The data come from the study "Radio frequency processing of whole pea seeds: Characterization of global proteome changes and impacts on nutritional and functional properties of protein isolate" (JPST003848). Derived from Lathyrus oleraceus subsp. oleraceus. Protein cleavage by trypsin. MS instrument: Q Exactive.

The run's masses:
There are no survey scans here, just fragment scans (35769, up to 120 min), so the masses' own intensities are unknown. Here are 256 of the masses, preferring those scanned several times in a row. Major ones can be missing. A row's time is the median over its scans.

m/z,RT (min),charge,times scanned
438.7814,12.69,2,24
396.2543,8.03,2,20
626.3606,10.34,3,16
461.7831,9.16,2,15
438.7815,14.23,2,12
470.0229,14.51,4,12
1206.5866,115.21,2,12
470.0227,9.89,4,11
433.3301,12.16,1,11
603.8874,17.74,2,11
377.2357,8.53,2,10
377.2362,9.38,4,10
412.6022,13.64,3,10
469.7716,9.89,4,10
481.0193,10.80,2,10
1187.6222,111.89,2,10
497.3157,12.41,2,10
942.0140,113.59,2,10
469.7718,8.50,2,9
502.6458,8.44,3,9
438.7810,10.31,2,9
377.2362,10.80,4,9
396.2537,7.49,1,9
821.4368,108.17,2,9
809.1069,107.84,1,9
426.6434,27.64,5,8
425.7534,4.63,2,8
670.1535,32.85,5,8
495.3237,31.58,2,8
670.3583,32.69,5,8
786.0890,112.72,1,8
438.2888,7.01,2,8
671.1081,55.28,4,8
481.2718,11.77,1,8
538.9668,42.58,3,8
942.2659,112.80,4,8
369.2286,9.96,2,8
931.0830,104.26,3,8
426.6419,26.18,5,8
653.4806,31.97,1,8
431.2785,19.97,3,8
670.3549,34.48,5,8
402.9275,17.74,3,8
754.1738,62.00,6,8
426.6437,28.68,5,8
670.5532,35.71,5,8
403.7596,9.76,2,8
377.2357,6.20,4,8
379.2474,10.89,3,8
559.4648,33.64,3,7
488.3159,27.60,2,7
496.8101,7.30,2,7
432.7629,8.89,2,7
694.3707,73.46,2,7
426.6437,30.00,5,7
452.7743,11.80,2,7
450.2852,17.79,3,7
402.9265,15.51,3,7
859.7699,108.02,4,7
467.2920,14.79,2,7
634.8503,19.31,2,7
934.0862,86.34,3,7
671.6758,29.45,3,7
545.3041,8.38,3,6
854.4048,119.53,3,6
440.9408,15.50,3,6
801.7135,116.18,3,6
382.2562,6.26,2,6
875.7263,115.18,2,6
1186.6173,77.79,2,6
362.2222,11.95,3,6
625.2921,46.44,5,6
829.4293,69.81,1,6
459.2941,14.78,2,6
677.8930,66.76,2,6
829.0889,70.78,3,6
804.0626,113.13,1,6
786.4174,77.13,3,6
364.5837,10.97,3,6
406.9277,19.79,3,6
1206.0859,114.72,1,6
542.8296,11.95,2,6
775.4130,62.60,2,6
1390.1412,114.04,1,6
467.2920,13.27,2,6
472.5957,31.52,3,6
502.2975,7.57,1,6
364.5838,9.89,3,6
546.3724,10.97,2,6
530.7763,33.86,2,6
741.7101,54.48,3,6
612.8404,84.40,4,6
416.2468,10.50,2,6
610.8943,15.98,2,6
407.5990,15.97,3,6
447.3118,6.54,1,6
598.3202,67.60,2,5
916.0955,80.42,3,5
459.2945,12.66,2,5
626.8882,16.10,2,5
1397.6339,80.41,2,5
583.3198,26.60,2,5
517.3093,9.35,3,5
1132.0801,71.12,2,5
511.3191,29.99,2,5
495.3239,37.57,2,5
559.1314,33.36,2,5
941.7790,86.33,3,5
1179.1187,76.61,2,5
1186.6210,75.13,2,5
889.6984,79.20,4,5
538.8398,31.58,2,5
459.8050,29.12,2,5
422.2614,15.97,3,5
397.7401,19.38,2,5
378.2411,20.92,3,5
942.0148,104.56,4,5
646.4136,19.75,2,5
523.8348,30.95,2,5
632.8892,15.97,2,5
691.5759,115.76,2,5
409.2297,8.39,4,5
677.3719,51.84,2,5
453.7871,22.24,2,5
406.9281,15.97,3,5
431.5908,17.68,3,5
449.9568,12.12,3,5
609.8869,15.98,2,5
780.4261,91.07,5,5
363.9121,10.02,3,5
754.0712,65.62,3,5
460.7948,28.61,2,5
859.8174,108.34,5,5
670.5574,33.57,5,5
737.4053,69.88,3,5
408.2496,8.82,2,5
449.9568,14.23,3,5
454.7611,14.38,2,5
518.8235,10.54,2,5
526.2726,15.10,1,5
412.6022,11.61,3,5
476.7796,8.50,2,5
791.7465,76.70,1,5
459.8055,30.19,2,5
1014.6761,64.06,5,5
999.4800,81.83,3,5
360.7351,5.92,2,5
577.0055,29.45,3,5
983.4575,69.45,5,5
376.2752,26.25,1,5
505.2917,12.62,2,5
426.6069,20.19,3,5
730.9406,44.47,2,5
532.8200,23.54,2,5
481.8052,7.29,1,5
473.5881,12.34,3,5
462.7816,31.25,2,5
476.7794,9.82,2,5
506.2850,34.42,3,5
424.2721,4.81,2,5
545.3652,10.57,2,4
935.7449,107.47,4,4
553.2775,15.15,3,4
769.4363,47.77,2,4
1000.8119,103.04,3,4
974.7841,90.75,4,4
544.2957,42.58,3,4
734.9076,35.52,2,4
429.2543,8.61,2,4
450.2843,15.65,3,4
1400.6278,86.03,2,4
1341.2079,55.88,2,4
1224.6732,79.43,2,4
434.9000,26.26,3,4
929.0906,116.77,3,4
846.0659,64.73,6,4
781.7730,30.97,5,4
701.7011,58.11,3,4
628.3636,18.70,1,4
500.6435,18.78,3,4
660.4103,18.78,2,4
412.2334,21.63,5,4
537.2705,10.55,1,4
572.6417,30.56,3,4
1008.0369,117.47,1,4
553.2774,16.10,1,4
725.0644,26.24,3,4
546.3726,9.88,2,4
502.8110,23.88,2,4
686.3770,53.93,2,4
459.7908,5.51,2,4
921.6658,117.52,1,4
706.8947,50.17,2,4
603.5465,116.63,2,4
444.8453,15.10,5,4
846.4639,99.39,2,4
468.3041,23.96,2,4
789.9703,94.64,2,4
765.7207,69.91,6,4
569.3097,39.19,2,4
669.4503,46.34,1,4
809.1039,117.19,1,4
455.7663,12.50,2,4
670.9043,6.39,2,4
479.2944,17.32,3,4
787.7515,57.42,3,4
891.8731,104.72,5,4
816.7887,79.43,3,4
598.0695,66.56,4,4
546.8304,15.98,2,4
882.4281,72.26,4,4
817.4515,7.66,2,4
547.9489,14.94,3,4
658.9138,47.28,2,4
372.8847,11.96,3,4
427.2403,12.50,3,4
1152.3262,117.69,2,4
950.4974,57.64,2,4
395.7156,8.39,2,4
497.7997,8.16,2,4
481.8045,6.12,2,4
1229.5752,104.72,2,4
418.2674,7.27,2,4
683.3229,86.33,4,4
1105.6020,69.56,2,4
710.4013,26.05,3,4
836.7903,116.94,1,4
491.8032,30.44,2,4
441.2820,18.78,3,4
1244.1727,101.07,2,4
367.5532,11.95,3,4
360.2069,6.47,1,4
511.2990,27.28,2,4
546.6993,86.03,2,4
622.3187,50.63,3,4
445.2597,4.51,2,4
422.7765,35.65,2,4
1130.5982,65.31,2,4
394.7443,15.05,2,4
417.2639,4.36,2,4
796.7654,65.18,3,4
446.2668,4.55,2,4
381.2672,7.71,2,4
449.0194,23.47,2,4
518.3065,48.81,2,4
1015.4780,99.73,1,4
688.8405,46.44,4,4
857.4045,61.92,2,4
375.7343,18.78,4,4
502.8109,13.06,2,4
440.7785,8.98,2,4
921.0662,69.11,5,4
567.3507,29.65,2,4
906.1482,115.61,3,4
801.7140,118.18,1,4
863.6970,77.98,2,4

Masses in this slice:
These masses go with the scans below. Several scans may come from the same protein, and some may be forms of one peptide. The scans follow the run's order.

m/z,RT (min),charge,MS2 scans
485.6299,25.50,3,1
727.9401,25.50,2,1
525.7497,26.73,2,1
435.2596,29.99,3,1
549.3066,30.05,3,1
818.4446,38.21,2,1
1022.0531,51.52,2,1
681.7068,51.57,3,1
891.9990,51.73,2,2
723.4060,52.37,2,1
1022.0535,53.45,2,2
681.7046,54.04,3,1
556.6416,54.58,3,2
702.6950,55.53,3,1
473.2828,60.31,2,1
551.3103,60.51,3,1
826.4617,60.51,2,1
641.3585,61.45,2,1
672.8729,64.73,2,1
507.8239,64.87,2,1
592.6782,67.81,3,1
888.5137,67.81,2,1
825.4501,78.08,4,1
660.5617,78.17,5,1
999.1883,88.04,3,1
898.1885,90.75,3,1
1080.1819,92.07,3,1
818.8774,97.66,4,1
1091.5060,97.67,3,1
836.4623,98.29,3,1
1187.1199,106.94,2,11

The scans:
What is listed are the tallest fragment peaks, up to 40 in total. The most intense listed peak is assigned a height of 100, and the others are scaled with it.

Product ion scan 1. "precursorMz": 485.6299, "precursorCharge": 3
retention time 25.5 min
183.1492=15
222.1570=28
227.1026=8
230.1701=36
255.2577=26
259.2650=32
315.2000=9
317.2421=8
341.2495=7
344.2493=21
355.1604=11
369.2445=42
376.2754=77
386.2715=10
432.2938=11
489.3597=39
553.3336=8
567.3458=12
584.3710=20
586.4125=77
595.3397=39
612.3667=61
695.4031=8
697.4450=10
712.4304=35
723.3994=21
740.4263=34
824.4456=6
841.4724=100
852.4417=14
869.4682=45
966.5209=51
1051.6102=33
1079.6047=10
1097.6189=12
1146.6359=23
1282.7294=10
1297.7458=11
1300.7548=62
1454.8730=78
Likeliest peptide: (+229.16)-RPEQEPIK(+229.16)
How sure: confident
Source protein: SMP domain-containing protein (KIW84_056654, A0A9D4WYV9)
Assignments:
mz,ion
227.1026,int PE
230.1701,cleaved tag
355.1604,int PEQ
376.2754,y1
386.2715,b1
489.3597,y2
584.3710,a3
586.4125,y3
595.3397,b3-NH3
612.3667,b3
697.4450,y4-H2O
712.4304,a4
723.3994,b4-NH3
740.4263,b4
841.4724,a5
852.4417,b5-NH3
869.4682,b5
966.5209,b6
1051.6102,a7
1079.6047,b7
1454.8730,precursor

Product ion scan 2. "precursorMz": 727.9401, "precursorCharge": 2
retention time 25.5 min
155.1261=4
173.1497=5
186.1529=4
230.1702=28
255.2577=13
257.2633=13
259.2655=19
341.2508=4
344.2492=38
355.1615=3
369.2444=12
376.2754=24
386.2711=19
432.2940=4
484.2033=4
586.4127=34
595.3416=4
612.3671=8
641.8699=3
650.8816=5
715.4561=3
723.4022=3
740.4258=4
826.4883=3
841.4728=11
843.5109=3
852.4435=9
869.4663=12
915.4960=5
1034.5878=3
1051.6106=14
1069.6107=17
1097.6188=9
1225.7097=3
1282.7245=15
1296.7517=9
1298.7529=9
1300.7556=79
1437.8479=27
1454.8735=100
Same neutral mass as scan 1, in a different charge state and at about the same time. Recurring here: scan 1's b1, b3, b4, b5, y1 and y3.
Likeliest peptide: (+229.16)-RPEQEPIK(+229.16)
How sure: confident
Source protein: SMP domain-containing protein (KIW84_056654, A0A9D4WYV9)
Assignments:
mz,ion
230.1702,cleaved tag
355.1615,int PEQ
376.2754,y1
386.2711,b1
484.2033,int PEQE
586.4127,y3
595.3416,b3-NH3
612.3671,b3
715.4561,y4
723.4022,b4-NH3
740.4258,b4
826.4883,y5-NH3
841.4728,a5
843.5109,y5
852.4435,b5-NH3
869.4663,b5
1069.6107,y7
1454.8735,precursor

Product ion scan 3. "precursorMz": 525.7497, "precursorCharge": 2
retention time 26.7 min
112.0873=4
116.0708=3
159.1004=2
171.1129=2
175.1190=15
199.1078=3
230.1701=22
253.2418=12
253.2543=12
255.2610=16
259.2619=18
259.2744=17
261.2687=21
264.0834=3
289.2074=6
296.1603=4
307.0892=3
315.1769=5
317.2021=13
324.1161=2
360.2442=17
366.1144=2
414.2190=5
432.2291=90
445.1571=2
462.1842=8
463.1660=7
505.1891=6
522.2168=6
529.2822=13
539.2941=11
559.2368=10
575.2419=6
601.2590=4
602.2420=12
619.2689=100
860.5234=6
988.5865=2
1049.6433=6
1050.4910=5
Likeliest peptide: [+229.1629]-SDPPTC[+45.9877]R
How sure: fairly confident
Source protein: Seed trypsin/chymotrypsin inhibitor TI5-72 (TI572, Q41066)
Assignments:
mz,ion
112.0873,immonium R-NH3
171.1129,int PT-CO
175.1190,y1
199.1078,int PT
230.1701,cleaved tag
289.2074,a1
296.1603,int PPT
307.0892,y2-NH3
317.2021,b1
324.1161,y2
414.2190,b2-H2O
432.2291,b2
445.1571,int PPTC[+45.9877]
505.1891,y4-NH3
522.2168,y4
529.2822,b3
601.2590,y5-H2O
602.2420,y5-NH3
619.2689,y5
1050.4910,precursor

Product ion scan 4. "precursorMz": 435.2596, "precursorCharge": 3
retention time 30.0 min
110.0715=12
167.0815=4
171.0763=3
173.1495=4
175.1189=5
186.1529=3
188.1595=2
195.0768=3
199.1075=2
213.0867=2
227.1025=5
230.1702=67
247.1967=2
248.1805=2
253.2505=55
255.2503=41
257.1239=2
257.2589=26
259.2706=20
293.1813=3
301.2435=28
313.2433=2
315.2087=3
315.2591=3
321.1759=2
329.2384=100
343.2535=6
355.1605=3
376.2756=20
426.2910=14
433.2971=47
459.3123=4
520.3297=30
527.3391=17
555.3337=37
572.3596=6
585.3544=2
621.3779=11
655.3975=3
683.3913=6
Likeliest peptide: (+229.16)-VPEQTSGK(+229.16)
How sure: confident
Source protein: Outer plastidial membrane protein porin (POR1, P42054)
Assignments:
mz,ion
199.1075,int PE-CO
227.1025,int PE
230.1702,cleaved tag
301.2435,a1
329.2384,b1
355.1605,int PEQ
376.2756,y1
426.2910,b2
433.2971,y2
520.3297,y3
527.3391,a3
555.3337,b3
621.3779,y4
655.3975,a4
683.3913,b4

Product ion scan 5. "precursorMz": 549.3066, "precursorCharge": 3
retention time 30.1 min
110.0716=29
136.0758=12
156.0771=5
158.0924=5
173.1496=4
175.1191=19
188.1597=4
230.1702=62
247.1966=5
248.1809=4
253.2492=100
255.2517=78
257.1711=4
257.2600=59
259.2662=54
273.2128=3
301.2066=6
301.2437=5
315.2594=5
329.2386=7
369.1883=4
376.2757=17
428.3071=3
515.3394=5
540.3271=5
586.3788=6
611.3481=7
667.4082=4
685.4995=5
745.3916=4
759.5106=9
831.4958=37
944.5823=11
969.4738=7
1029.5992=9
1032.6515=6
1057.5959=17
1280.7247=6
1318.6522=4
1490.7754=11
Likeliest peptide: (+229.16)-VK(+229.16)EEYNSYR
How sure: tentative
Source protein: TMPIT-like protein (KIW84_066513, A0A9D5ABQ4), if the peptide is right
Assignments:
mz,ion
136.0758,immonium Y
158.0924,y1-NH3
175.1191,y1
230.1702,cleaved tag
301.2437,a1
329.2386,b1
611.3481,b6^2
944.5823,b4

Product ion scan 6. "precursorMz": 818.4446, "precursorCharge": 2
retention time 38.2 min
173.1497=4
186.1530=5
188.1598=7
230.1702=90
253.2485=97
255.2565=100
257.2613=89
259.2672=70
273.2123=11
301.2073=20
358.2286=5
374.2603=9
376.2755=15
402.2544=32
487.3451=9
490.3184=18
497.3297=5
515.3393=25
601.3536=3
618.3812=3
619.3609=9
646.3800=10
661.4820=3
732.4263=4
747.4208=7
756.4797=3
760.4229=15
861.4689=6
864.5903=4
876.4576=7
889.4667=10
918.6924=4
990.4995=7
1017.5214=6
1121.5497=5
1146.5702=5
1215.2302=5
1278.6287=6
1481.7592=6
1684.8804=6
Likeliest peptide: (+229.16)-ATLMNEQENK(+229.16)
How sure: confident
Source protein: Prefoldin subunit 1 (KIW84_044848, A0A9D4XLA0)
Assignments:
mz,ion
230.1702,cleaved tag
273.2123,a1
301.2073,b1
374.2603,a2
376.2755,y1
402.2544,b2
487.3451,a3
490.3184,y2
497.3297,b3-H2O
515.3393,b3
601.3536,y3-H2O
618.3812,a4
619.3609,y3
646.3800,b4
732.4263,a5
747.4208,y4
760.4229,b5
861.4689,a6
876.4576,y5
889.4667,b6
990.4995,y6
1017.5214,b7
1121.5497,y7
1146.5702,b8

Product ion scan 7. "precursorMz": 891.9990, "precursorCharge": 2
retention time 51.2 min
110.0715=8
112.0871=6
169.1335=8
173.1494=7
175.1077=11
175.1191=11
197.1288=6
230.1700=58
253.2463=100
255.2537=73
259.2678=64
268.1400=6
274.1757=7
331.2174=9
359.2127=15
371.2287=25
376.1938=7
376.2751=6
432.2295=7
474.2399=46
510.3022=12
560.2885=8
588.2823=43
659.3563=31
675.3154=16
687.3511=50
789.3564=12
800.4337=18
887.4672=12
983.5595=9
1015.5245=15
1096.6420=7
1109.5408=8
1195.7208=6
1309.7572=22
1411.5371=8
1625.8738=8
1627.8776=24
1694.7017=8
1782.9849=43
Likeliest peptide: not identified

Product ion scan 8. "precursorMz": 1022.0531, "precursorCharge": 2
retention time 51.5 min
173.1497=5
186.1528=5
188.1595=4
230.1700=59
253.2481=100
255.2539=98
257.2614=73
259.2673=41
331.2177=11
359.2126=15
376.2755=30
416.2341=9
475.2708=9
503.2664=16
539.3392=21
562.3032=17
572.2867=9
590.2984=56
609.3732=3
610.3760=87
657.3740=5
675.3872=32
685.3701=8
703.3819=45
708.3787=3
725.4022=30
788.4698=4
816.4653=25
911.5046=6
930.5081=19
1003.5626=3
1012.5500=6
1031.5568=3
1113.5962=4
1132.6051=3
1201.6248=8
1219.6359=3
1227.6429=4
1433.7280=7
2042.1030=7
Likeliest peptide: (+229.16)-EGSSIINTTSVN(+0.98)AYK(+229.16)
How sure: confident
Source protein: NADPH-dependent aldehyde reductase 1 (KIW84_030484, A0A9D4XPH4)
Assignments:
mz,ion
230.1700,cleaved tag
331.2177,a1
359.2126,b1
376.2755,y1
416.2341,b2
475.2708,a3
503.2664,b3
539.3392,y2
562.3032,a4
572.2867,b4-H2O
590.2984,b4
610.3760,y3
675.3872,a5
685.3701,b5-H2O
703.3819,b5
708.3787,y4-NH3
725.4022,y4
788.4698,a6
816.4653,b6
911.5046,y6
930.5081,b7
1003.5626,a8
1012.5500,y7
1031.5568,b8
1113.5962,y8
1132.6051,b9
1201.6248,b10-H2O
1219.6359,b10
1227.6429,y9
1433.7280,b12

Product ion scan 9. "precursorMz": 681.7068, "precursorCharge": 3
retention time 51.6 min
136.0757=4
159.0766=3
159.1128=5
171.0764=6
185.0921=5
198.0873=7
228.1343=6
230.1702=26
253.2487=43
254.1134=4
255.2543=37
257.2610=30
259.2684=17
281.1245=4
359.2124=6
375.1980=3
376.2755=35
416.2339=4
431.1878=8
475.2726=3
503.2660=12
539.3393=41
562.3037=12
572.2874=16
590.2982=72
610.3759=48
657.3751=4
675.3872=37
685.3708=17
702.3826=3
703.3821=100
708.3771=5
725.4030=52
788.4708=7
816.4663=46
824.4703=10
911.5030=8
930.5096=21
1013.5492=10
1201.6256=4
The same neutral mass as scan 8, at another charge and at about the same time. Shared peaks include scan 8's b5, b6, b7, y1, y2, y3, y4 and y6.
Likeliest peptide: (+229.16)-EGSSIINTTSVN(+0.98)AYK(+229.16)
How sure: confident
Source protein: NADPH-dependent aldehyde reductase 1 (KIW84_030484, A0A9D4XPH4)
Assignments:
mz,ion
136.0757,immonium Y
228.1343,int IN
230.1702,cleaved tag
359.2124,b1
376.2755,y1
416.2339,b2
475.2726,a3
503.2660,b3
539.3393,y2
562.3037,a4
572.2874,b4-H2O
590.2982,b4
610.3759,y3
675.3872,a5
685.3708,b5-H2O
703.3821,b5
708.3771,y4-NH3
725.4030,y4
788.4708,a6
816.4663,b6
824.4703,y5
911.5030,y6
930.5096,b7
1013.5492,b8-H2O
1201.6256,b10-H2O

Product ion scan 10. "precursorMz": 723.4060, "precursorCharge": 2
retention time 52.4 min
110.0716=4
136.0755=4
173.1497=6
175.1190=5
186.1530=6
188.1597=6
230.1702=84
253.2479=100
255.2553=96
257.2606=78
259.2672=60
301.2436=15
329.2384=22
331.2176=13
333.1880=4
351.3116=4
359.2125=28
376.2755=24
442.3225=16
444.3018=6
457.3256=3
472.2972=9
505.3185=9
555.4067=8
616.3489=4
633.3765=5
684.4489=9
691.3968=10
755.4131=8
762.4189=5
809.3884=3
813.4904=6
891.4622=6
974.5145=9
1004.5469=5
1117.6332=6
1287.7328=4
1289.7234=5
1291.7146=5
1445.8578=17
Likeliest peptide: (+229.16)-ELPADWEK(+229.16)
How sure: confident
Source protein: transketolase (KIW84_066448, A0A9D4WI64)
Assignments:
mz,ion
230.1702,cleaved tag
331.2176,a1
359.2125,b1
376.2755,y1
444.3018,a2
472.2972,b2
505.3185,y2
691.3968,y3
755.4131,b5
974.5145,y6

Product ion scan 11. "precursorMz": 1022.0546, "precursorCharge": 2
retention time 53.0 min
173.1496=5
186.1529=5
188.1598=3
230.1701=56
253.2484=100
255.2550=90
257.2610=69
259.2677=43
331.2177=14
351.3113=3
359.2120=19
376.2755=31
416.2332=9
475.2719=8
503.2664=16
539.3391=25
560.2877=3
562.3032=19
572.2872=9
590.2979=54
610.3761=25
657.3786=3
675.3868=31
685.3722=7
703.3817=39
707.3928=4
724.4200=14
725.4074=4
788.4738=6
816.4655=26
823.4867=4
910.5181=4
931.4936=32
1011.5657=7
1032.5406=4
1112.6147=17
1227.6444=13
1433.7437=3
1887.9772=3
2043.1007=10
The same precursor as scan 8, but 2 min later. A modification may sit on another residue here, which would move the fragments between the two sites. The peaks in common include scan 8's b4, b5, b6, b12, y1, y2, y3 and y9.
Likeliest peptide: (+229.16)-EGSSIIN(+0.98)TTSVNAYK(+229.16)
How sure: confident
Source protein: NADPH-dependent aldehyde reductase 1 (KIW84_030484, A0A9D4XPH4)
Assignments:
mz,ion
230.1701,cleaved tag
331.2177,a1
359.2120,b1
376.2755,y1
416.2332,b2
475.2719,a3
503.2664,b3
539.3391,y2
562.3032,a4
572.2872,b4-H2O
590.2979,b4
610.3761,y3
675.3868,a5
685.3722,b5-H2O
703.3817,b5
707.3928,y4-NH3
724.4200,y4
788.4738,a6
816.4655,b6
823.4867,y5
910.5181,y6
931.4936,b7
1011.5657,y7
1032.5406,b8
1112.6147,y8
1227.6444,y9
1433.7437,b12
2043.1007,precursor

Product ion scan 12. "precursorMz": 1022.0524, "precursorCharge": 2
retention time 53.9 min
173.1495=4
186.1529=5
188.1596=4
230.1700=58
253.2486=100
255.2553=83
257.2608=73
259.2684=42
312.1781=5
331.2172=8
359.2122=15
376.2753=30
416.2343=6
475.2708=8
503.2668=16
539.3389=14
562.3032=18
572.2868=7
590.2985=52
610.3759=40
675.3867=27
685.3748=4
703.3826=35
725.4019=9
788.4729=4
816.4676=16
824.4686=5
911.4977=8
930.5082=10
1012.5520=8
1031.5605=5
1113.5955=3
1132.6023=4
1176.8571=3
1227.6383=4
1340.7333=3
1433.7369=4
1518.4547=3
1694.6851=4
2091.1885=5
The same precursor as scan 8, but 2 min later. Recurring here: that scan's y1, y2, y3, y4, y6, y7, y8 and y9.
Likeliest peptide: (+229.16)-EGSSIINTTSVN(+0.98)AYK(+229.16)
How sure: confident
Source protein: NADPH-dependent aldehyde reductase 1 (KIW84_030484, A0A9D4XPH4)
Assignments:
mz,ion
230.1700,cleaved tag
331.2172,a1
359.2122,b1
376.2753,y1
416.2343,b2
475.2708,a3
503.2668,b3
539.3389,y2
562.3032,a4
572.2868,b4-H2O
590.2985,b4
610.3759,y3
675.3867,a5
685.3748,b5-H2O
703.3826,b5
725.4019,y4
788.4729,a6
816.4676,b6
824.4686,y5
911.4977,y6
930.5082,b7
1012.5520,y7
1031.5605,b8
1113.5955,y8
1132.6023,b9
1227.6383,y9
1340.7333,y10
1433.7369,b12

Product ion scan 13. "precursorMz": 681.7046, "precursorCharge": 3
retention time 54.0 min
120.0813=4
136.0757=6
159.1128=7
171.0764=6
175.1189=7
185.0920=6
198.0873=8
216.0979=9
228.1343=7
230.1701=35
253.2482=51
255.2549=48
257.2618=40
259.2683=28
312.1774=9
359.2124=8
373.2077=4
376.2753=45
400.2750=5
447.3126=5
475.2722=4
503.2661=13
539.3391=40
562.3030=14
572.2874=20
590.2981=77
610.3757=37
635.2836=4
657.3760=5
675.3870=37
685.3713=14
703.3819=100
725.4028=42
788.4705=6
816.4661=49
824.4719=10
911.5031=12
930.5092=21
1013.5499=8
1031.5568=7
The same neutral mass as scan 8, in a different charge state, but 3 min later. The peaks in common include scan 8's b6, b7, b8, y1, y2, y3, y4 and y6.
Likeliest peptide: (+229.16)-EGSSIINTTSVN(+0.98)AYK(+229.16)
How sure: confident
Source protein: NADPH-dependent aldehyde reductase 1 (KIW84_030484, A0A9D4XPH4)
Assignments:
mz,ion
136.0757,immonium Y
198.0873,int NT-H2O
216.0979,int NT
228.1343,int IN
230.1701,cleaved tag
359.2124,b1
376.2753,y1
475.2722,a3
503.2661,b3
539.3391,y2
562.3030,a4
572.2874,b4-H2O
590.2981,b4
610.3757,y3
675.3870,a5
685.3713,b5-H2O
703.3819,b5
725.4028,y4
788.4705,a6
816.4661,b6
824.4719,y5
911.5031,y6
930.5092,b7
1013.5499,b8-H2O
1031.5568,b8

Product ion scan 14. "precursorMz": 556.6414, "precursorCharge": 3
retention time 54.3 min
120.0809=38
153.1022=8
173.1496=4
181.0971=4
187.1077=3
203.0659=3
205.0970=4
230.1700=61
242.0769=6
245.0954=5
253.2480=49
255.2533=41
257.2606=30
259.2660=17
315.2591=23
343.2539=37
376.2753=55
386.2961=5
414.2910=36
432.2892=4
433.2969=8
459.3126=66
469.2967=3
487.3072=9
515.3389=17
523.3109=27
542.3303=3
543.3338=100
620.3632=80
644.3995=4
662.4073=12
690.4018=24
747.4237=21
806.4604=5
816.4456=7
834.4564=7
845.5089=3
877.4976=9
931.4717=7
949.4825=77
Likeliest peptide: (+229.16)-IAEFGSDVPM(+15.99)K(+229.16)
How sure: confident
Source protein: NADPH-dependent aldehyde reductase 1 (KIW84_030484, A0A9D4XPH4)
Assignments:
mz,ion
120.0809,immonium F
203.0659,int SD
205.0970,int FG
230.1700,cleaved tag
245.0954,int PM(+15.99)
315.2591,a1
343.2539,b1
376.2753,y1
386.2961,a2
414.2910,b2
459.3126,y2-CH4SO
515.3389,a3
523.3109,y2
543.3338,b3
620.3632,y3
662.4073,a4
690.4018,b4
747.4237,b5
806.4604,a6
816.4456,b6-H2O
834.4564,b6
931.4717,b7-H2O
949.4825,b7

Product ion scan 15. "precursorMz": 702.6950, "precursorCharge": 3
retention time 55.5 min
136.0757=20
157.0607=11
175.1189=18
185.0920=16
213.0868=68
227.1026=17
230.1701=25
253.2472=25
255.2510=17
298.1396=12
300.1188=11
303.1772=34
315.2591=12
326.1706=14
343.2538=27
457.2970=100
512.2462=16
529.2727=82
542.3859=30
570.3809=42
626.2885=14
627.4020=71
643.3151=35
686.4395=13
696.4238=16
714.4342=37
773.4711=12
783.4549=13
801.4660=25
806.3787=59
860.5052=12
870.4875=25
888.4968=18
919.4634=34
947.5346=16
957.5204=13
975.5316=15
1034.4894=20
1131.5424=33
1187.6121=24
Likeliest peptide: (+229.16)-LNIGSSSSPDIYNPEAGR
How sure: leaning
Assignments:
mz,ion
136.0757,immonium Y
175.1189,y1
185.0920,int SP
213.0868,int PD
227.1026,int PE
230.1701,cleaved tag
298.1396,int PEA
300.1188,int SPD
303.1772,y3
315.2591,a1
326.1706,int PDI
343.2538,b1
457.2970,b2
512.2462,y5-NH3
529.2727,y5
542.3859,a3
570.3809,b3
626.2885,y6-NH3
627.4020,b4
643.3151,y6
686.4395,a5
696.4238,b5-H2O
714.4342,b5
773.4711,a6
783.4549,b6-H2O
801.4660,b6
806.3787,y7
860.5052,a7
870.4875,b7-H2O
888.4968,b7
919.4634,y8
947.5346,a8
957.5204,b8-H2O
975.5316,b8
1034.4894,y9
1131.5424,y10
1187.6121,b10

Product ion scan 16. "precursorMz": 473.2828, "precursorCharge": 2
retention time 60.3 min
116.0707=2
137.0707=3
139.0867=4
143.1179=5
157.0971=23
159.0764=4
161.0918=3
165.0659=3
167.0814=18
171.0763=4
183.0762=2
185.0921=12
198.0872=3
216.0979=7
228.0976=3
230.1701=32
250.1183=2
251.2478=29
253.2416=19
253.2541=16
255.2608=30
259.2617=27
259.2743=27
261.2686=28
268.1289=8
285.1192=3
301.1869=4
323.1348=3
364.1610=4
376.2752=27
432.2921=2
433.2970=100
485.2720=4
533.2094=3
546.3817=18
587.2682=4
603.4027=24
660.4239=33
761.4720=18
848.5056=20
Likeliest peptide: no peptide assigned

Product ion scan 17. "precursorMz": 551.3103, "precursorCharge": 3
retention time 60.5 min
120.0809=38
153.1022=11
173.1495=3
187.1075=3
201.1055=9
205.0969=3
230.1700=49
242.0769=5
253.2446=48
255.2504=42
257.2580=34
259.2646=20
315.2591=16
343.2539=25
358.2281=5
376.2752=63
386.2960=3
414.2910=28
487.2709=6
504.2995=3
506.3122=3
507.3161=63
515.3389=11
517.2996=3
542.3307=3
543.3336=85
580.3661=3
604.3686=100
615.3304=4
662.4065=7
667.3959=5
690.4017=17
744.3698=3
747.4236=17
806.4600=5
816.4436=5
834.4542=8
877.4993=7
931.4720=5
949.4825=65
Relative to scan 14, this peptide measures about 15.99 Da lighter. Shared peaks include scan 14's b1, b2, b3, b4, b5, b6, b7 and y1. Moved by the same mass: scan 14's y2 to 507.3161, y3 to 604.3686.
Likeliest peptide: (+229.16)-IAEFGSDVPMK(+229.16)
How sure: confident
Source protein: NADPH-dependent aldehyde reductase 1 (KIW84_030484, A0A9D4XPH4)
Assignments:
mz,ion
120.0809,immonium F
205.0969,int FG
230.1700,cleaved tag
315.2591,a1
343.2539,b1
376.2752,y1
386.2960,a2
414.2910,b2
507.3161,y2
515.3389,a3
543.3336,b3
604.3686,y3
662.4065,a4
690.4017,b4
747.4236,b5
806.4600,a6
816.4436,b6-H2O
834.4542,b6
931.4720,b7-H2O
949.4825,b7

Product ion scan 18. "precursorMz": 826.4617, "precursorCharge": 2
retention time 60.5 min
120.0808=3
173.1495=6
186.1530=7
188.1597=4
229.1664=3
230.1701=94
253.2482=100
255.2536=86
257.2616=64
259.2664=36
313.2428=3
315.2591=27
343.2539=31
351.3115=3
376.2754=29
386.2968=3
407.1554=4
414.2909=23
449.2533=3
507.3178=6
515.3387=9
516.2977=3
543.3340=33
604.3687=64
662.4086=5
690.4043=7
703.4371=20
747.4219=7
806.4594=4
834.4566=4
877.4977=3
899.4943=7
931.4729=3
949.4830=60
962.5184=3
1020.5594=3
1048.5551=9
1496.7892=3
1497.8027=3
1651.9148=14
The same neutral mass as scan 17, in a different charge state and at about the same time. Shared peaks include that scan's b3, b4, b5, b6, b7, y1, y2 and y3.
Likeliest peptide: (+229.16)-IAEFGSDVPMK(+229.16)
How sure: confident
Source protein: NADPH-dependent aldehyde reductase 1 (KIW84_030484, A0A9D4XPH4)
Assignments:
mz,ion
120.0808,immonium F
230.1701,cleaved tag
315.2591,a1
343.2539,b1
376.2754,y1
386.2968,a2
407.1554,int FGSD
414.2909,b2
507.3178,y2
515.3387,a3
543.3340,b3
604.3687,y3
662.4086,a4
690.4043,b4
703.4371,y4
747.4219,b5
806.4594,a6
834.4566,b6
931.4729,b7-H2O
949.4830,b7
962.5184,y7
1020.5594,a8
1048.5551,b8
1651.9148,precursor

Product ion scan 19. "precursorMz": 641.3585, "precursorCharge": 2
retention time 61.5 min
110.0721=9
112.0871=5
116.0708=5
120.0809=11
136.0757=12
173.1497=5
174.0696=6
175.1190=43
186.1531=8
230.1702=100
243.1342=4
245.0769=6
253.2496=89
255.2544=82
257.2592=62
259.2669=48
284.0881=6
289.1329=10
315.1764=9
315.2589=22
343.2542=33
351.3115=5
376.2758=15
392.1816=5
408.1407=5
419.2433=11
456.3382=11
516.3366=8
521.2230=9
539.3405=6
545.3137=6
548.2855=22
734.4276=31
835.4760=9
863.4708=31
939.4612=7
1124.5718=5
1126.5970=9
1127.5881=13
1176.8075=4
Likeliest peptide: (+229.16)-ILYDEIMR
How sure: confident
Source protein: transketolase (KIW84_066448, A0A9D4WI64)
Assignments:
mz,ion
112.0871,immonium R-NH3
136.0757,immonium Y
175.1190,y1
230.1702,cleaved tag
289.1329,y2-NH3
315.2589,a1
343.2542,b1
392.1816,int LYD
408.1407,int YDE
419.2433,y3
456.3382,b2
521.2230,int LYDE
548.2855,y4
734.4276,b4
835.4760,a5
863.4708,b5
939.4612,y7

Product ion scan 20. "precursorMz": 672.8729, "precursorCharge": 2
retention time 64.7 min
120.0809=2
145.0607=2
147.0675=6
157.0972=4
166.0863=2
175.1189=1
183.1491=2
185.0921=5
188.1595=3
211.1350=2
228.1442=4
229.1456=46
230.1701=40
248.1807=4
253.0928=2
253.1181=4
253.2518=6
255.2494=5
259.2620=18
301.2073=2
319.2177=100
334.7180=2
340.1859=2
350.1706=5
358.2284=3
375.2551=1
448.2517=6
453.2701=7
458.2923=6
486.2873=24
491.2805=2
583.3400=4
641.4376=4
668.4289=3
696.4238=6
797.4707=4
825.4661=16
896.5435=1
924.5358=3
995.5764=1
Likeliest peptide: (+229.16)-AGQPIEVAPSF
How sure: confident
Source protein: NADPH-dependent aldehyde reductase 1 (KIW84_030484, A0A9D4XPH4)
Assignments:
mz,ion
120.0809,immonium F
166.0863,y1
230.1701,cleaved tag
253.1181,y2
301.2073,b1
340.1859,int PIE
350.1706,y3
358.2284,b2
458.2923,a3
486.2873,b3
583.3400,b4
668.4289,a5
696.4238,b5
797.4707,a6
825.4661,b6
896.5435,a7
924.5358,b7
995.5764,b8

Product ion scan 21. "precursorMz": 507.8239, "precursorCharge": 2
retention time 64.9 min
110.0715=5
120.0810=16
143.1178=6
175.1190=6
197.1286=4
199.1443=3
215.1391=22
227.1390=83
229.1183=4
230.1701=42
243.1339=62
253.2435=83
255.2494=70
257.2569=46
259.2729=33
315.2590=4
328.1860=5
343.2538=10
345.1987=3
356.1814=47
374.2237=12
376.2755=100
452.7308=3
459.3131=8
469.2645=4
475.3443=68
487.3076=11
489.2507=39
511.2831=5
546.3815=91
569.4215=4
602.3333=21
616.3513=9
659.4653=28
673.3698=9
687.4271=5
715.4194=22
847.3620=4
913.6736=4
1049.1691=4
Likeliest peptide: (+42.01)-ALEIAVK(+229.16)
How sure: confident
Source protein: Glutathione S-transferase dhar2 (KIW84_066386, A0A9D5ADR7)
Assignments:
mz,ion
199.1443,a2
215.1391,int LE-CO
227.1390,b2
230.1701,cleaved tag
243.1339,int LE
328.1860,a3
356.1814,b3
376.2755,y1
469.2645,b4
475.3443,y2
546.3815,y3
659.4653,y4

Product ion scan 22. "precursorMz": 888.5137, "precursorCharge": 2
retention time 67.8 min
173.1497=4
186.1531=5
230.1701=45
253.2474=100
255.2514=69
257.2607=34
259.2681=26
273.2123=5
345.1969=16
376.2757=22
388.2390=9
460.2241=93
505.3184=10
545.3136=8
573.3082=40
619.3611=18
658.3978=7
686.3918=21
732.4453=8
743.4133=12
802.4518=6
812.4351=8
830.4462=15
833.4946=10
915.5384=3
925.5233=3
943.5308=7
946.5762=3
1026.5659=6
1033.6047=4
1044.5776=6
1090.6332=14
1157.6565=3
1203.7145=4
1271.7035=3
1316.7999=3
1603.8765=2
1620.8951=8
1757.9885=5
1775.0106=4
Likeliest peptide: (+229.16)-DDLIGSLTLNEK(+229.16)
How sure: confident
Source protein: Outer plastidial membrane protein porin (POR1, P42054)
Assignments:
mz,ion
230.1701,cleaved tag
345.1969,b1
376.2757,y1
460.2241,b2
505.3184,y2
545.3136,a3
573.3082,b3
619.3611,y3
658.3978,a4
686.3918,b4
732.4453,y4
743.4133,b5
802.4518,a6
812.4351,b6-H2O
830.4462,b6
833.4946,y5
915.5384,a7
925.5233,b7-H2O
943.5308,b7
946.5762,y6
1026.5659,b8-H2O
1033.6047,y7
1044.5776,b8
1090.6332,y8
1157.6565,b9
1203.7145,y9
1271.7035,b10
1316.7999,y10

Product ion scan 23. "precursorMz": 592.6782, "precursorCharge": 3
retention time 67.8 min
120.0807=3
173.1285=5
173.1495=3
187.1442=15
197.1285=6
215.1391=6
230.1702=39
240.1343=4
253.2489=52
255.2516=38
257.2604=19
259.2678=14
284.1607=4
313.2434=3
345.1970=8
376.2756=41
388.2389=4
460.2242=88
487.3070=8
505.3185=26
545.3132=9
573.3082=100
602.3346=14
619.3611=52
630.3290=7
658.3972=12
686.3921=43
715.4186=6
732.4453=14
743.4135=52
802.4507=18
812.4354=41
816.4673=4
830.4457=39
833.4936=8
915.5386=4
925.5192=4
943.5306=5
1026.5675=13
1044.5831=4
The same neutral mass as scan 22, at another charge and at about the same time. Recurring here: scan 22's b6, b7, b8, y1, y2, y3, y4 and y5.
Likeliest peptide: (+229.16)-DDLIGSLTLNEK(+229.16)
How sure: confident
Source protein: Outer plastidial membrane protein porin (POR1, P42054)
Assignments:
mz,ion
187.1442,int LT-CO
197.1285,int LT-H2O
215.1391,int LT
230.1702,cleaved tag
345.1970,b1
376.2756,y1
460.2242,b2
487.3070,y2-H2O
505.3185,y2
545.3132,a3
573.3082,b3
602.3346,y3-NH3
619.3611,y3
658.3972,a4
686.3921,b4
715.4186,y4-NH3
732.4453,y4
743.4135,b5
802.4507,a6
812.4354,b6-H2O
816.4673,y5-NH3
830.4457,b6
833.4936,y5
915.5386,a7
925.5192,b7-H2O
943.5306,b7
1026.5675,b8-H2O
1044.5831,b8

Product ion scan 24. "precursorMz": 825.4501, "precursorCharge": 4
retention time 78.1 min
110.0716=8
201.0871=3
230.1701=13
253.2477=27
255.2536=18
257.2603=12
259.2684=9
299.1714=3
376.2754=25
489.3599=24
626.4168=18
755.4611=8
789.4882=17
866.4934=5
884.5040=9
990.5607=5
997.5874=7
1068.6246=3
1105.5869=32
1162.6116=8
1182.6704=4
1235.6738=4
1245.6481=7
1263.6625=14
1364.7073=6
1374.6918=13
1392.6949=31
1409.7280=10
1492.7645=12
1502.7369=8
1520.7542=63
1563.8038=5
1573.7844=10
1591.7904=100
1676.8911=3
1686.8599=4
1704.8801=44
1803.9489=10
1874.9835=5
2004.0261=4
Likeliest peptide: (+229.16)-SK(+229.16)DSNDGTEQALVAELNALEEHLK(+229.16)
How sure: confident
Source protein: Glutathione S-transferase dhar2 (KIW84_066386, A0A9D5ADR7)
Assignments:
mz,ion
110.0716,immonium H
201.0871,int AE
230.1701,cleaved tag
299.1714,int LNA
376.2754,y1
489.3599,y2
626.4168,y3
755.4611,y4
789.4882,b3
866.4934,y5-H2O
884.5040,y5
990.5607,b5
997.5874,y6
1068.6246,y7
1105.5869,b6
1162.6116,b7
1182.6704,y8
1245.6481,b8-H2O
1263.6625,b8
1364.7073,a9
1374.6918,b9-H2O
1392.6949,b9
1492.7645,a10
1502.7369,b10-H2O
1520.7542,b10
1563.8038,a11
1573.7844,b11-H2O
1591.7904,b11
1676.8911,a12
1686.8599,b12-H2O
1704.8801,b12
1803.9489,b13
1874.9835,b14
2004.0261,b15

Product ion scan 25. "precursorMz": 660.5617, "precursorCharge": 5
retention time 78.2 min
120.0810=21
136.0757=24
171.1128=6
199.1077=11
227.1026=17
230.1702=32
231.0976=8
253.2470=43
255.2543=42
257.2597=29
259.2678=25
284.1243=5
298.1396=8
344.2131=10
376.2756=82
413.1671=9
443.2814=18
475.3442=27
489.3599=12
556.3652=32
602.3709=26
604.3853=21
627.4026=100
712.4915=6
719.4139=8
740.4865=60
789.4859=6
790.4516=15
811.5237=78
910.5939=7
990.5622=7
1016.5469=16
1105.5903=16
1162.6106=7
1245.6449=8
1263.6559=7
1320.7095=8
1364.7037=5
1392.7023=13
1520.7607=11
Same neutral mass as scan 24, at another charge and at about the same time. Shared peaks include scan 24's b5, b6, b7, b8, b9, b10, y1 and y2.
Likeliest peptide: (+229.16)-SK(+229.16)DSNDGTEQALVAELNALEEHLK(+229.16)
How sure: fairly confident
Source protein: Glutathione S-transferase dhar2 (KIW84_066386, A0A9D5ADR7)
Assignments:
mz,ion
230.1702,cleaved tag
376.2756,y1
489.3599,y2
789.4859,b3
990.5622,b5
1105.5903,b6
1162.6106,b7
1245.6449,b8-H2O
1263.6559,b8
1364.7037,a9
1392.7023,b9
1520.7607,b10
Likely interfering peptide: (+229.16)-NVLAIAVATEYSYPEADEVK(+229.16)/4 at m/z 660.86, with b2 443.2814, y2 475.3442, b3 556.3652, y3 604.3853, b4 627.4026, y4 719.4139, b5 740.4865, y5 790.4516, b6 811.5237, b7 910.5939, y7 1016.5469

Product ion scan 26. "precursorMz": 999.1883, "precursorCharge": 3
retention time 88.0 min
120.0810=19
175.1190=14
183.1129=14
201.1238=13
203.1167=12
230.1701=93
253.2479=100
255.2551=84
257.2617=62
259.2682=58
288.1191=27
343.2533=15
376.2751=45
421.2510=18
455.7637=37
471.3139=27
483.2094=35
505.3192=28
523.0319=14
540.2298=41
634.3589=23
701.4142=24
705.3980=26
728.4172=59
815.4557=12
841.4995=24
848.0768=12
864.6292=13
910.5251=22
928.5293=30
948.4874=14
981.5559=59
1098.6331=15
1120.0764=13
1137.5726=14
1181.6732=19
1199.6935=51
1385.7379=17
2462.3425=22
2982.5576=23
Likeliest peptide: (+229.16)-IQEQLSAVTADMVMLSTNEAEEK(+229.16)
How sure: confident
Source protein: Eukaryotic translation initiation factor 5A-1 (KIW84_033208, A0A9D4XVC3)
Assignments:
mz,ion
230.1701,cleaved tag
288.1191,int TAD
343.2533,b1
376.2751,y1
471.3139,b2
505.3192,y2
634.3589,y3
705.3980,y4
728.4172,b4
841.4995,b5
910.5251,b6-H2O
928.5293,b6
948.4874,y6
981.5559,b7-H2O
1098.6331,b8
1181.6732,b9-H2O
1199.6935,b9
1385.7379,b11

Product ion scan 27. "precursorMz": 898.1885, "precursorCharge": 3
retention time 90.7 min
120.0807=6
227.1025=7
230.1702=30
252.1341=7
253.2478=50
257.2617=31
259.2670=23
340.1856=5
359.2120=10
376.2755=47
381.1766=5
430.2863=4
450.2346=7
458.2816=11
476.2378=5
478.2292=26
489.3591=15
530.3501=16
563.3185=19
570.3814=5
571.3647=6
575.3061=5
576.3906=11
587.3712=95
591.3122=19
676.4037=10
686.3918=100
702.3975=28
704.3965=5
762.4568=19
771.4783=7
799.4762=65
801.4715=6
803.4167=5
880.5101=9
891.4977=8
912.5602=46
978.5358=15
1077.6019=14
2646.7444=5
Likeliest peptide: (+229.16)-EVIDIIPPGPELLVSEGESIK(+229.16)
How sure: confident
Source protein: Cytochrome f (petA, P00155)
Assignments:
mz,ion
227.1025,int PE
230.1702,cleaved tag
252.1341,int PPG
340.1856,int PEL
359.2120,b1
376.2755,y1
381.1766,int PGPE
430.2863,a2
458.2816,b2
478.2292,int PPGPE
489.3591,y2
571.3647,b3
576.3906,y3
591.3122,int PPGPEL
686.3918,b4
762.4568,y5
771.4783,a5
799.4762,b5
891.4977,y6
912.5602,b6
978.5358,y7
1077.6019,y8

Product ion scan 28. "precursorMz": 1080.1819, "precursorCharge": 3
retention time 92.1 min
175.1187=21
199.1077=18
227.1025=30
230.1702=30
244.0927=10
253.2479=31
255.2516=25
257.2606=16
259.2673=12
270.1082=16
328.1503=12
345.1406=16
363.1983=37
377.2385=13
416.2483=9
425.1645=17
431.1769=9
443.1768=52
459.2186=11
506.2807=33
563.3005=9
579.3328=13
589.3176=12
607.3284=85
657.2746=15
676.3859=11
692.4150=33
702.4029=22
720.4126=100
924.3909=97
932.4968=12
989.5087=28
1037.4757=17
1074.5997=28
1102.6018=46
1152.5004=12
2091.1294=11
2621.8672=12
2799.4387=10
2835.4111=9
Likeliest peptide: [+229.1629]-FETIPDGLPETDVDVTQDIPSLC[+45.9877]DSTR
How sure: fairly confident
Source protein: Glycosyltransferase (KIW84_022239, A0A9D4YEH6)
Assignments:
mz,ion
175.1187,y1
199.1077,int PE-CO
227.1025,int PE
230.1702,cleaved tag
244.0927,int QD
270.1082,int PDG
328.1503,int PET
345.1406,int TQD
363.1983,y3
377.2385,b1
431.1769,int TDVD
443.1768,int PETD
506.2807,b2
579.3328,a3
589.3176,b3-H2O
607.3284,b3
657.2746,int PETDVD
692.4150,a4
702.4029,b4-H2O
720.4126,b4
924.3909,y8
932.4968,b6
989.5087,b7
1037.4757,y9
1074.5997,a8
1102.6018,b8
1152.5004,y10

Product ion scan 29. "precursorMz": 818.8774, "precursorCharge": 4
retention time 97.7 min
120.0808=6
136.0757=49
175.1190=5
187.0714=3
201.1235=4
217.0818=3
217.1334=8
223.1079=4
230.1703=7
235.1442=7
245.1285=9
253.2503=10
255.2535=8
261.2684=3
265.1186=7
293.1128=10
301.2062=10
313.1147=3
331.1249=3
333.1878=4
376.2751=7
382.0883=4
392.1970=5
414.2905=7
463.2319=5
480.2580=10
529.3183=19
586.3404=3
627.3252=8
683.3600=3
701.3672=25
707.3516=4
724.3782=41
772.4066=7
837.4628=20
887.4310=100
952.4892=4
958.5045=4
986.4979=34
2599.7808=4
Likeliest peptide: [+229.1629]-ALDGDADVYEC[+45.9877]SYVQSDLTDLPFFASR
How sure: fairly confident
Source protein: malate dehydrogenase (nemdh, O81609)
Assignments:
mz,ion
120.0808,immonium F
136.0757,immonium Y
175.1190,y1
187.0714,int DA
217.0818,int TD
217.1334,int PF-CO
230.1703,cleaved tag
245.1285,int PF
265.1186,int YE-CO
293.1128,int YE
301.2062,b1
313.1147,int QSD-H2O
331.1249,int QSD
333.1878,y3
392.1970,int PFF
414.2905,b2
463.2319,y4-NH3
480.2580,y4
529.3183,b3
586.3404,b4
627.3252,y5
683.3600,b5-H2O
701.3672,b5
707.3516,y6-NH3
724.3782,y6
772.4066,b6
837.4628,y7
887.4310,b7
952.4892,y8
958.5045,a8
986.4979,b8

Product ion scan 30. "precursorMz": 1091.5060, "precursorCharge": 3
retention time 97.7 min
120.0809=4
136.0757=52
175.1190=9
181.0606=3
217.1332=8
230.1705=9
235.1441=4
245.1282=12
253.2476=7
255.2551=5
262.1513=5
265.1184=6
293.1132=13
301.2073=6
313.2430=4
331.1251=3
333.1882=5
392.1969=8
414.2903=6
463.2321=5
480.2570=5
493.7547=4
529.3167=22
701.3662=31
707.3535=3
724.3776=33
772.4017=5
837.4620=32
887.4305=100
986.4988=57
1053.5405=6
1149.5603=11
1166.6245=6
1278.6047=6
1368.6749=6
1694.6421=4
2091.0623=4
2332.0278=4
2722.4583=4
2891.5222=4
Same neutral mass as scan 29, at another charge and at about the same time. Recurring here: that scan's b6, b7, b8, y1, y3, y4, y6 and y7.
Likeliest peptide: [+229.1629]-ALDGDADVYEC[+45.9877]SYVQSDLTDLPFFASR
How sure: fairly confident
Source protein: malate dehydrogenase (nemdh, O81609)
Assignments:
mz,ion
120.0809,immonium F
136.0757,immonium Y
175.1190,y1
217.1332,int PF-CO
230.1705,cleaved tag
245.1282,int PF
262.1513,y2
265.1184,int YE-CO
293.1132,int YE
301.2073,b1
331.1251,int QSD
333.1882,y3
392.1969,int PFF
414.2903,b2
463.2321,y4-NH3
480.2570,y4
529.3167,b3
701.3662,b5
707.3535,y6-NH3
724.3776,y6
772.4017,b6
837.4620,y7
887.4305,b7
986.4988,b8
1053.5405,y9
1149.5603,b9
1166.6245,y10
1278.6047,b10
1368.6749,y12

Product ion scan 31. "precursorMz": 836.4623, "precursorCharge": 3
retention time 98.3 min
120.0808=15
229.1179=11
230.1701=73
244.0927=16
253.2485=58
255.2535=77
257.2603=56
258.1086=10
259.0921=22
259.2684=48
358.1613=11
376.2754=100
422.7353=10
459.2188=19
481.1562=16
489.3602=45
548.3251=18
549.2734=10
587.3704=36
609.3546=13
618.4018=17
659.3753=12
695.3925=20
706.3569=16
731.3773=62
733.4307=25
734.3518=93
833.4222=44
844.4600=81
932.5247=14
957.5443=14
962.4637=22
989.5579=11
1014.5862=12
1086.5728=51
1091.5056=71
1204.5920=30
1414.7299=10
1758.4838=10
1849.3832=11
Likeliest peptide: (+229.16)-EVASDLITDALIDQVFGDK(+229.16)
How sure: fairly confident
Source protein: DUF1682 family protein (KIW84_015883, A0A9D5BRH1)
Assignments:
mz,ion
120.0808,immonium F
230.1701,cleaved tag
376.2754,y1
548.3251,y3
695.3925,y4
731.3773,b5
844.4600,b6
957.5443,b7

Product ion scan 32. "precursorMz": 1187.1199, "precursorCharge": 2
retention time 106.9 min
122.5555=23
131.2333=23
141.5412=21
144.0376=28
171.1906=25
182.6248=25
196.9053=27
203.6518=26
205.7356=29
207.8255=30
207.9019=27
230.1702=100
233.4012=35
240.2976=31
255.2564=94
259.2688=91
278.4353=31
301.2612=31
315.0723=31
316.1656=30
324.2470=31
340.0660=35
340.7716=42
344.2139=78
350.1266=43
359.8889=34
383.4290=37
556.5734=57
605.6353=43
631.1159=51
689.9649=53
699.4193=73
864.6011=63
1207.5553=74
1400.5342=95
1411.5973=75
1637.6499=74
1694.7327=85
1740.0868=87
Likeliest peptide: no confident match

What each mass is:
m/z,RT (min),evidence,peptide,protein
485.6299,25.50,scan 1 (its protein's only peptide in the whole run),(+229.16)-RPEQEPIK(+229.16),SMP domain-containing protein (A0A9D4WYV9) (rests on one peptide)
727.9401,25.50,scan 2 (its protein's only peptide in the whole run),(+229.16)-RPEQEPIK(+229.16),SMP domain-containing protein (A0A9D4WYV9) (rests on one peptide)
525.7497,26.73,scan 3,[+229.1629]-SDPPTC[+45.9877]R,TI572
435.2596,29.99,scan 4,(+229.16)-VPEQTSGK(+229.16),POR1
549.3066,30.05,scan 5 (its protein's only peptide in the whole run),(+229.16)-VK(+229.16)EEYNSYR (uncertain),"TMPIT-like protein (A0A9D5ABQ4), if the peptide is right (rests on one peptide)"
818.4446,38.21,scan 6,(+229.16)-ATLMNEQENK(+229.16),Prefoldin subunit 1 (A0A9D4XLA0)
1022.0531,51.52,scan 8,(+229.16)-EGSSIINTTSVN(+0.98)AYK(+229.16),NADPH-dependent aldehyde reductase 1 (A0A9D4XPH4)
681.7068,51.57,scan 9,(+229.16)-EGSSIINTTSVN(+0.98)AYK(+229.16),NADPH-dependent aldehyde reductase 1 (A0A9D4XPH4)
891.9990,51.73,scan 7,no label,-
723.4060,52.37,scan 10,(+229.16)-ELPADWEK(+229.16),transketolase (A0A9D4WI64)
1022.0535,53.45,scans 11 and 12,(+229.16)-EGSSIIN(+0.98)TTSVNAYK(+229.16),NADPH-dependent aldehyde reductase 1 (A0A9D4XPH4)
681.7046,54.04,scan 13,(+229.16)-EGSSIINTTSVN(+0.98)AYK(+229.16),NADPH-dependent aldehyde reductase 1 (A0A9D4XPH4)
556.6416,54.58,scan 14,(+229.16)-IAEFGSDVPM(+15.99)K(+229.16),NADPH-dependent aldehyde reductase 1 (A0A9D4XPH4)
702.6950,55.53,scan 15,(+229.16)-LNIGSSSSPDIYNPEAGR (uncertain),-
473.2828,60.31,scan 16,no label,-
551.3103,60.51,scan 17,(+229.16)-IAEFGSDVPMK(+229.16),NADPH-dependent aldehyde reductase 1 (A0A9D4XPH4)
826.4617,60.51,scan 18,(+229.16)-IAEFGSDVPMK(+229.16),NADPH-dependent aldehyde reductase 1 (A0A9D4XPH4)
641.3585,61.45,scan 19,(+229.16)-ILYDEIMR,transketolase (A0A9D4WI64)
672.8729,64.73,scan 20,(+229.16)-AGQPIEVAPSF,NADPH-dependent aldehyde reductase 1 (A0A9D4XPH4)
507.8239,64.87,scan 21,(+42.01)-ALEIAVK(+229.16),Glutathione S-transferase dhar2 (A0A9D5ADR7)
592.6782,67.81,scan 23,(+229.16)-DDLIGSLTLNEK(+229.16),POR1
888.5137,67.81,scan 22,(+229.16)-DDLIGSLTLNEK(+229.16),POR1
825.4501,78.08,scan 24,(+229.16)-SK(+229.16)DSNDGTEQALVAELNALEEHLK(+229.16),Glutathione S-transferase dhar2 (A0A9D5ADR7)
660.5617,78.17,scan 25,(+229.16)-SK(+229.16)DSNDGTEQALVAELNALEEHLK(+229.16),Glutathione S-transferase dhar2 (A0A9D5ADR7)
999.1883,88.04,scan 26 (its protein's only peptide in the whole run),(+229.16)-IQEQLSAVTADMVMLSTNEAEEK(+229.16),Eukaryotic translation initiation factor 5A-1 (A0A9D4XVC3) (rests on one peptide)
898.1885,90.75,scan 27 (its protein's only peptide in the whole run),(+229.16)-EVIDIIPPGPELLVSEGESIK(+229.16),petA (rests on one peptide)
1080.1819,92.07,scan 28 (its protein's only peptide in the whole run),[+229.1629]-FETIPDGLPETDVDVTQDIPSLC[+45.9877]DSTR,Glycosyltransferase (A0A9D4YEH6) (rests on one peptide)
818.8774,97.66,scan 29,[+229.1629]-ALDGDADVYEC[+45.9877]SYVQSDLTDLPFFASR,nemdh
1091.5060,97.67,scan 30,[+229.1629]-ALDGDADVYEC[+45.9877]SYVQSDLTDLPFFASR,nemdh
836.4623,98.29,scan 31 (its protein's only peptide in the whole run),(+229.16)-EVASDLITDALIDQVFGDK(+229.16),DUF1682 family protein (A0A9D5BRH1) (rests on one peptide)
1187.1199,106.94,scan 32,no label,-

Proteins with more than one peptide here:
- Scans 4, 22 and 23: 2 peptides of Outer plastidial membrane protein porin (POR1, P42054). These scans cover residues 98-105 and 167-178 of its 276 residues.
- Scans 8, 9, 11, 12, 13, 14, 17, 18 and 20: 3 peptides of NADPH-dependent aldehyde reductase 1 (KIW84_030484, A0A9D4XPH4). These scans cover residues 175-189, 244-254 and 256-266 of its 293 residues.
- Scans 10 and 19: 2 peptides of transketolase (KIW84_066448, A0A9D4WI64). These scans cover residues 111-118 and 407-414 of its 739 residues.
- Scans 21, 24 and 25: 2 peptides of Glutathione S-transferase dhar2 (KIW84_066386, A0A9D5ADR7). These scans cover residues 24-30 and 134-157 of its 234 residues.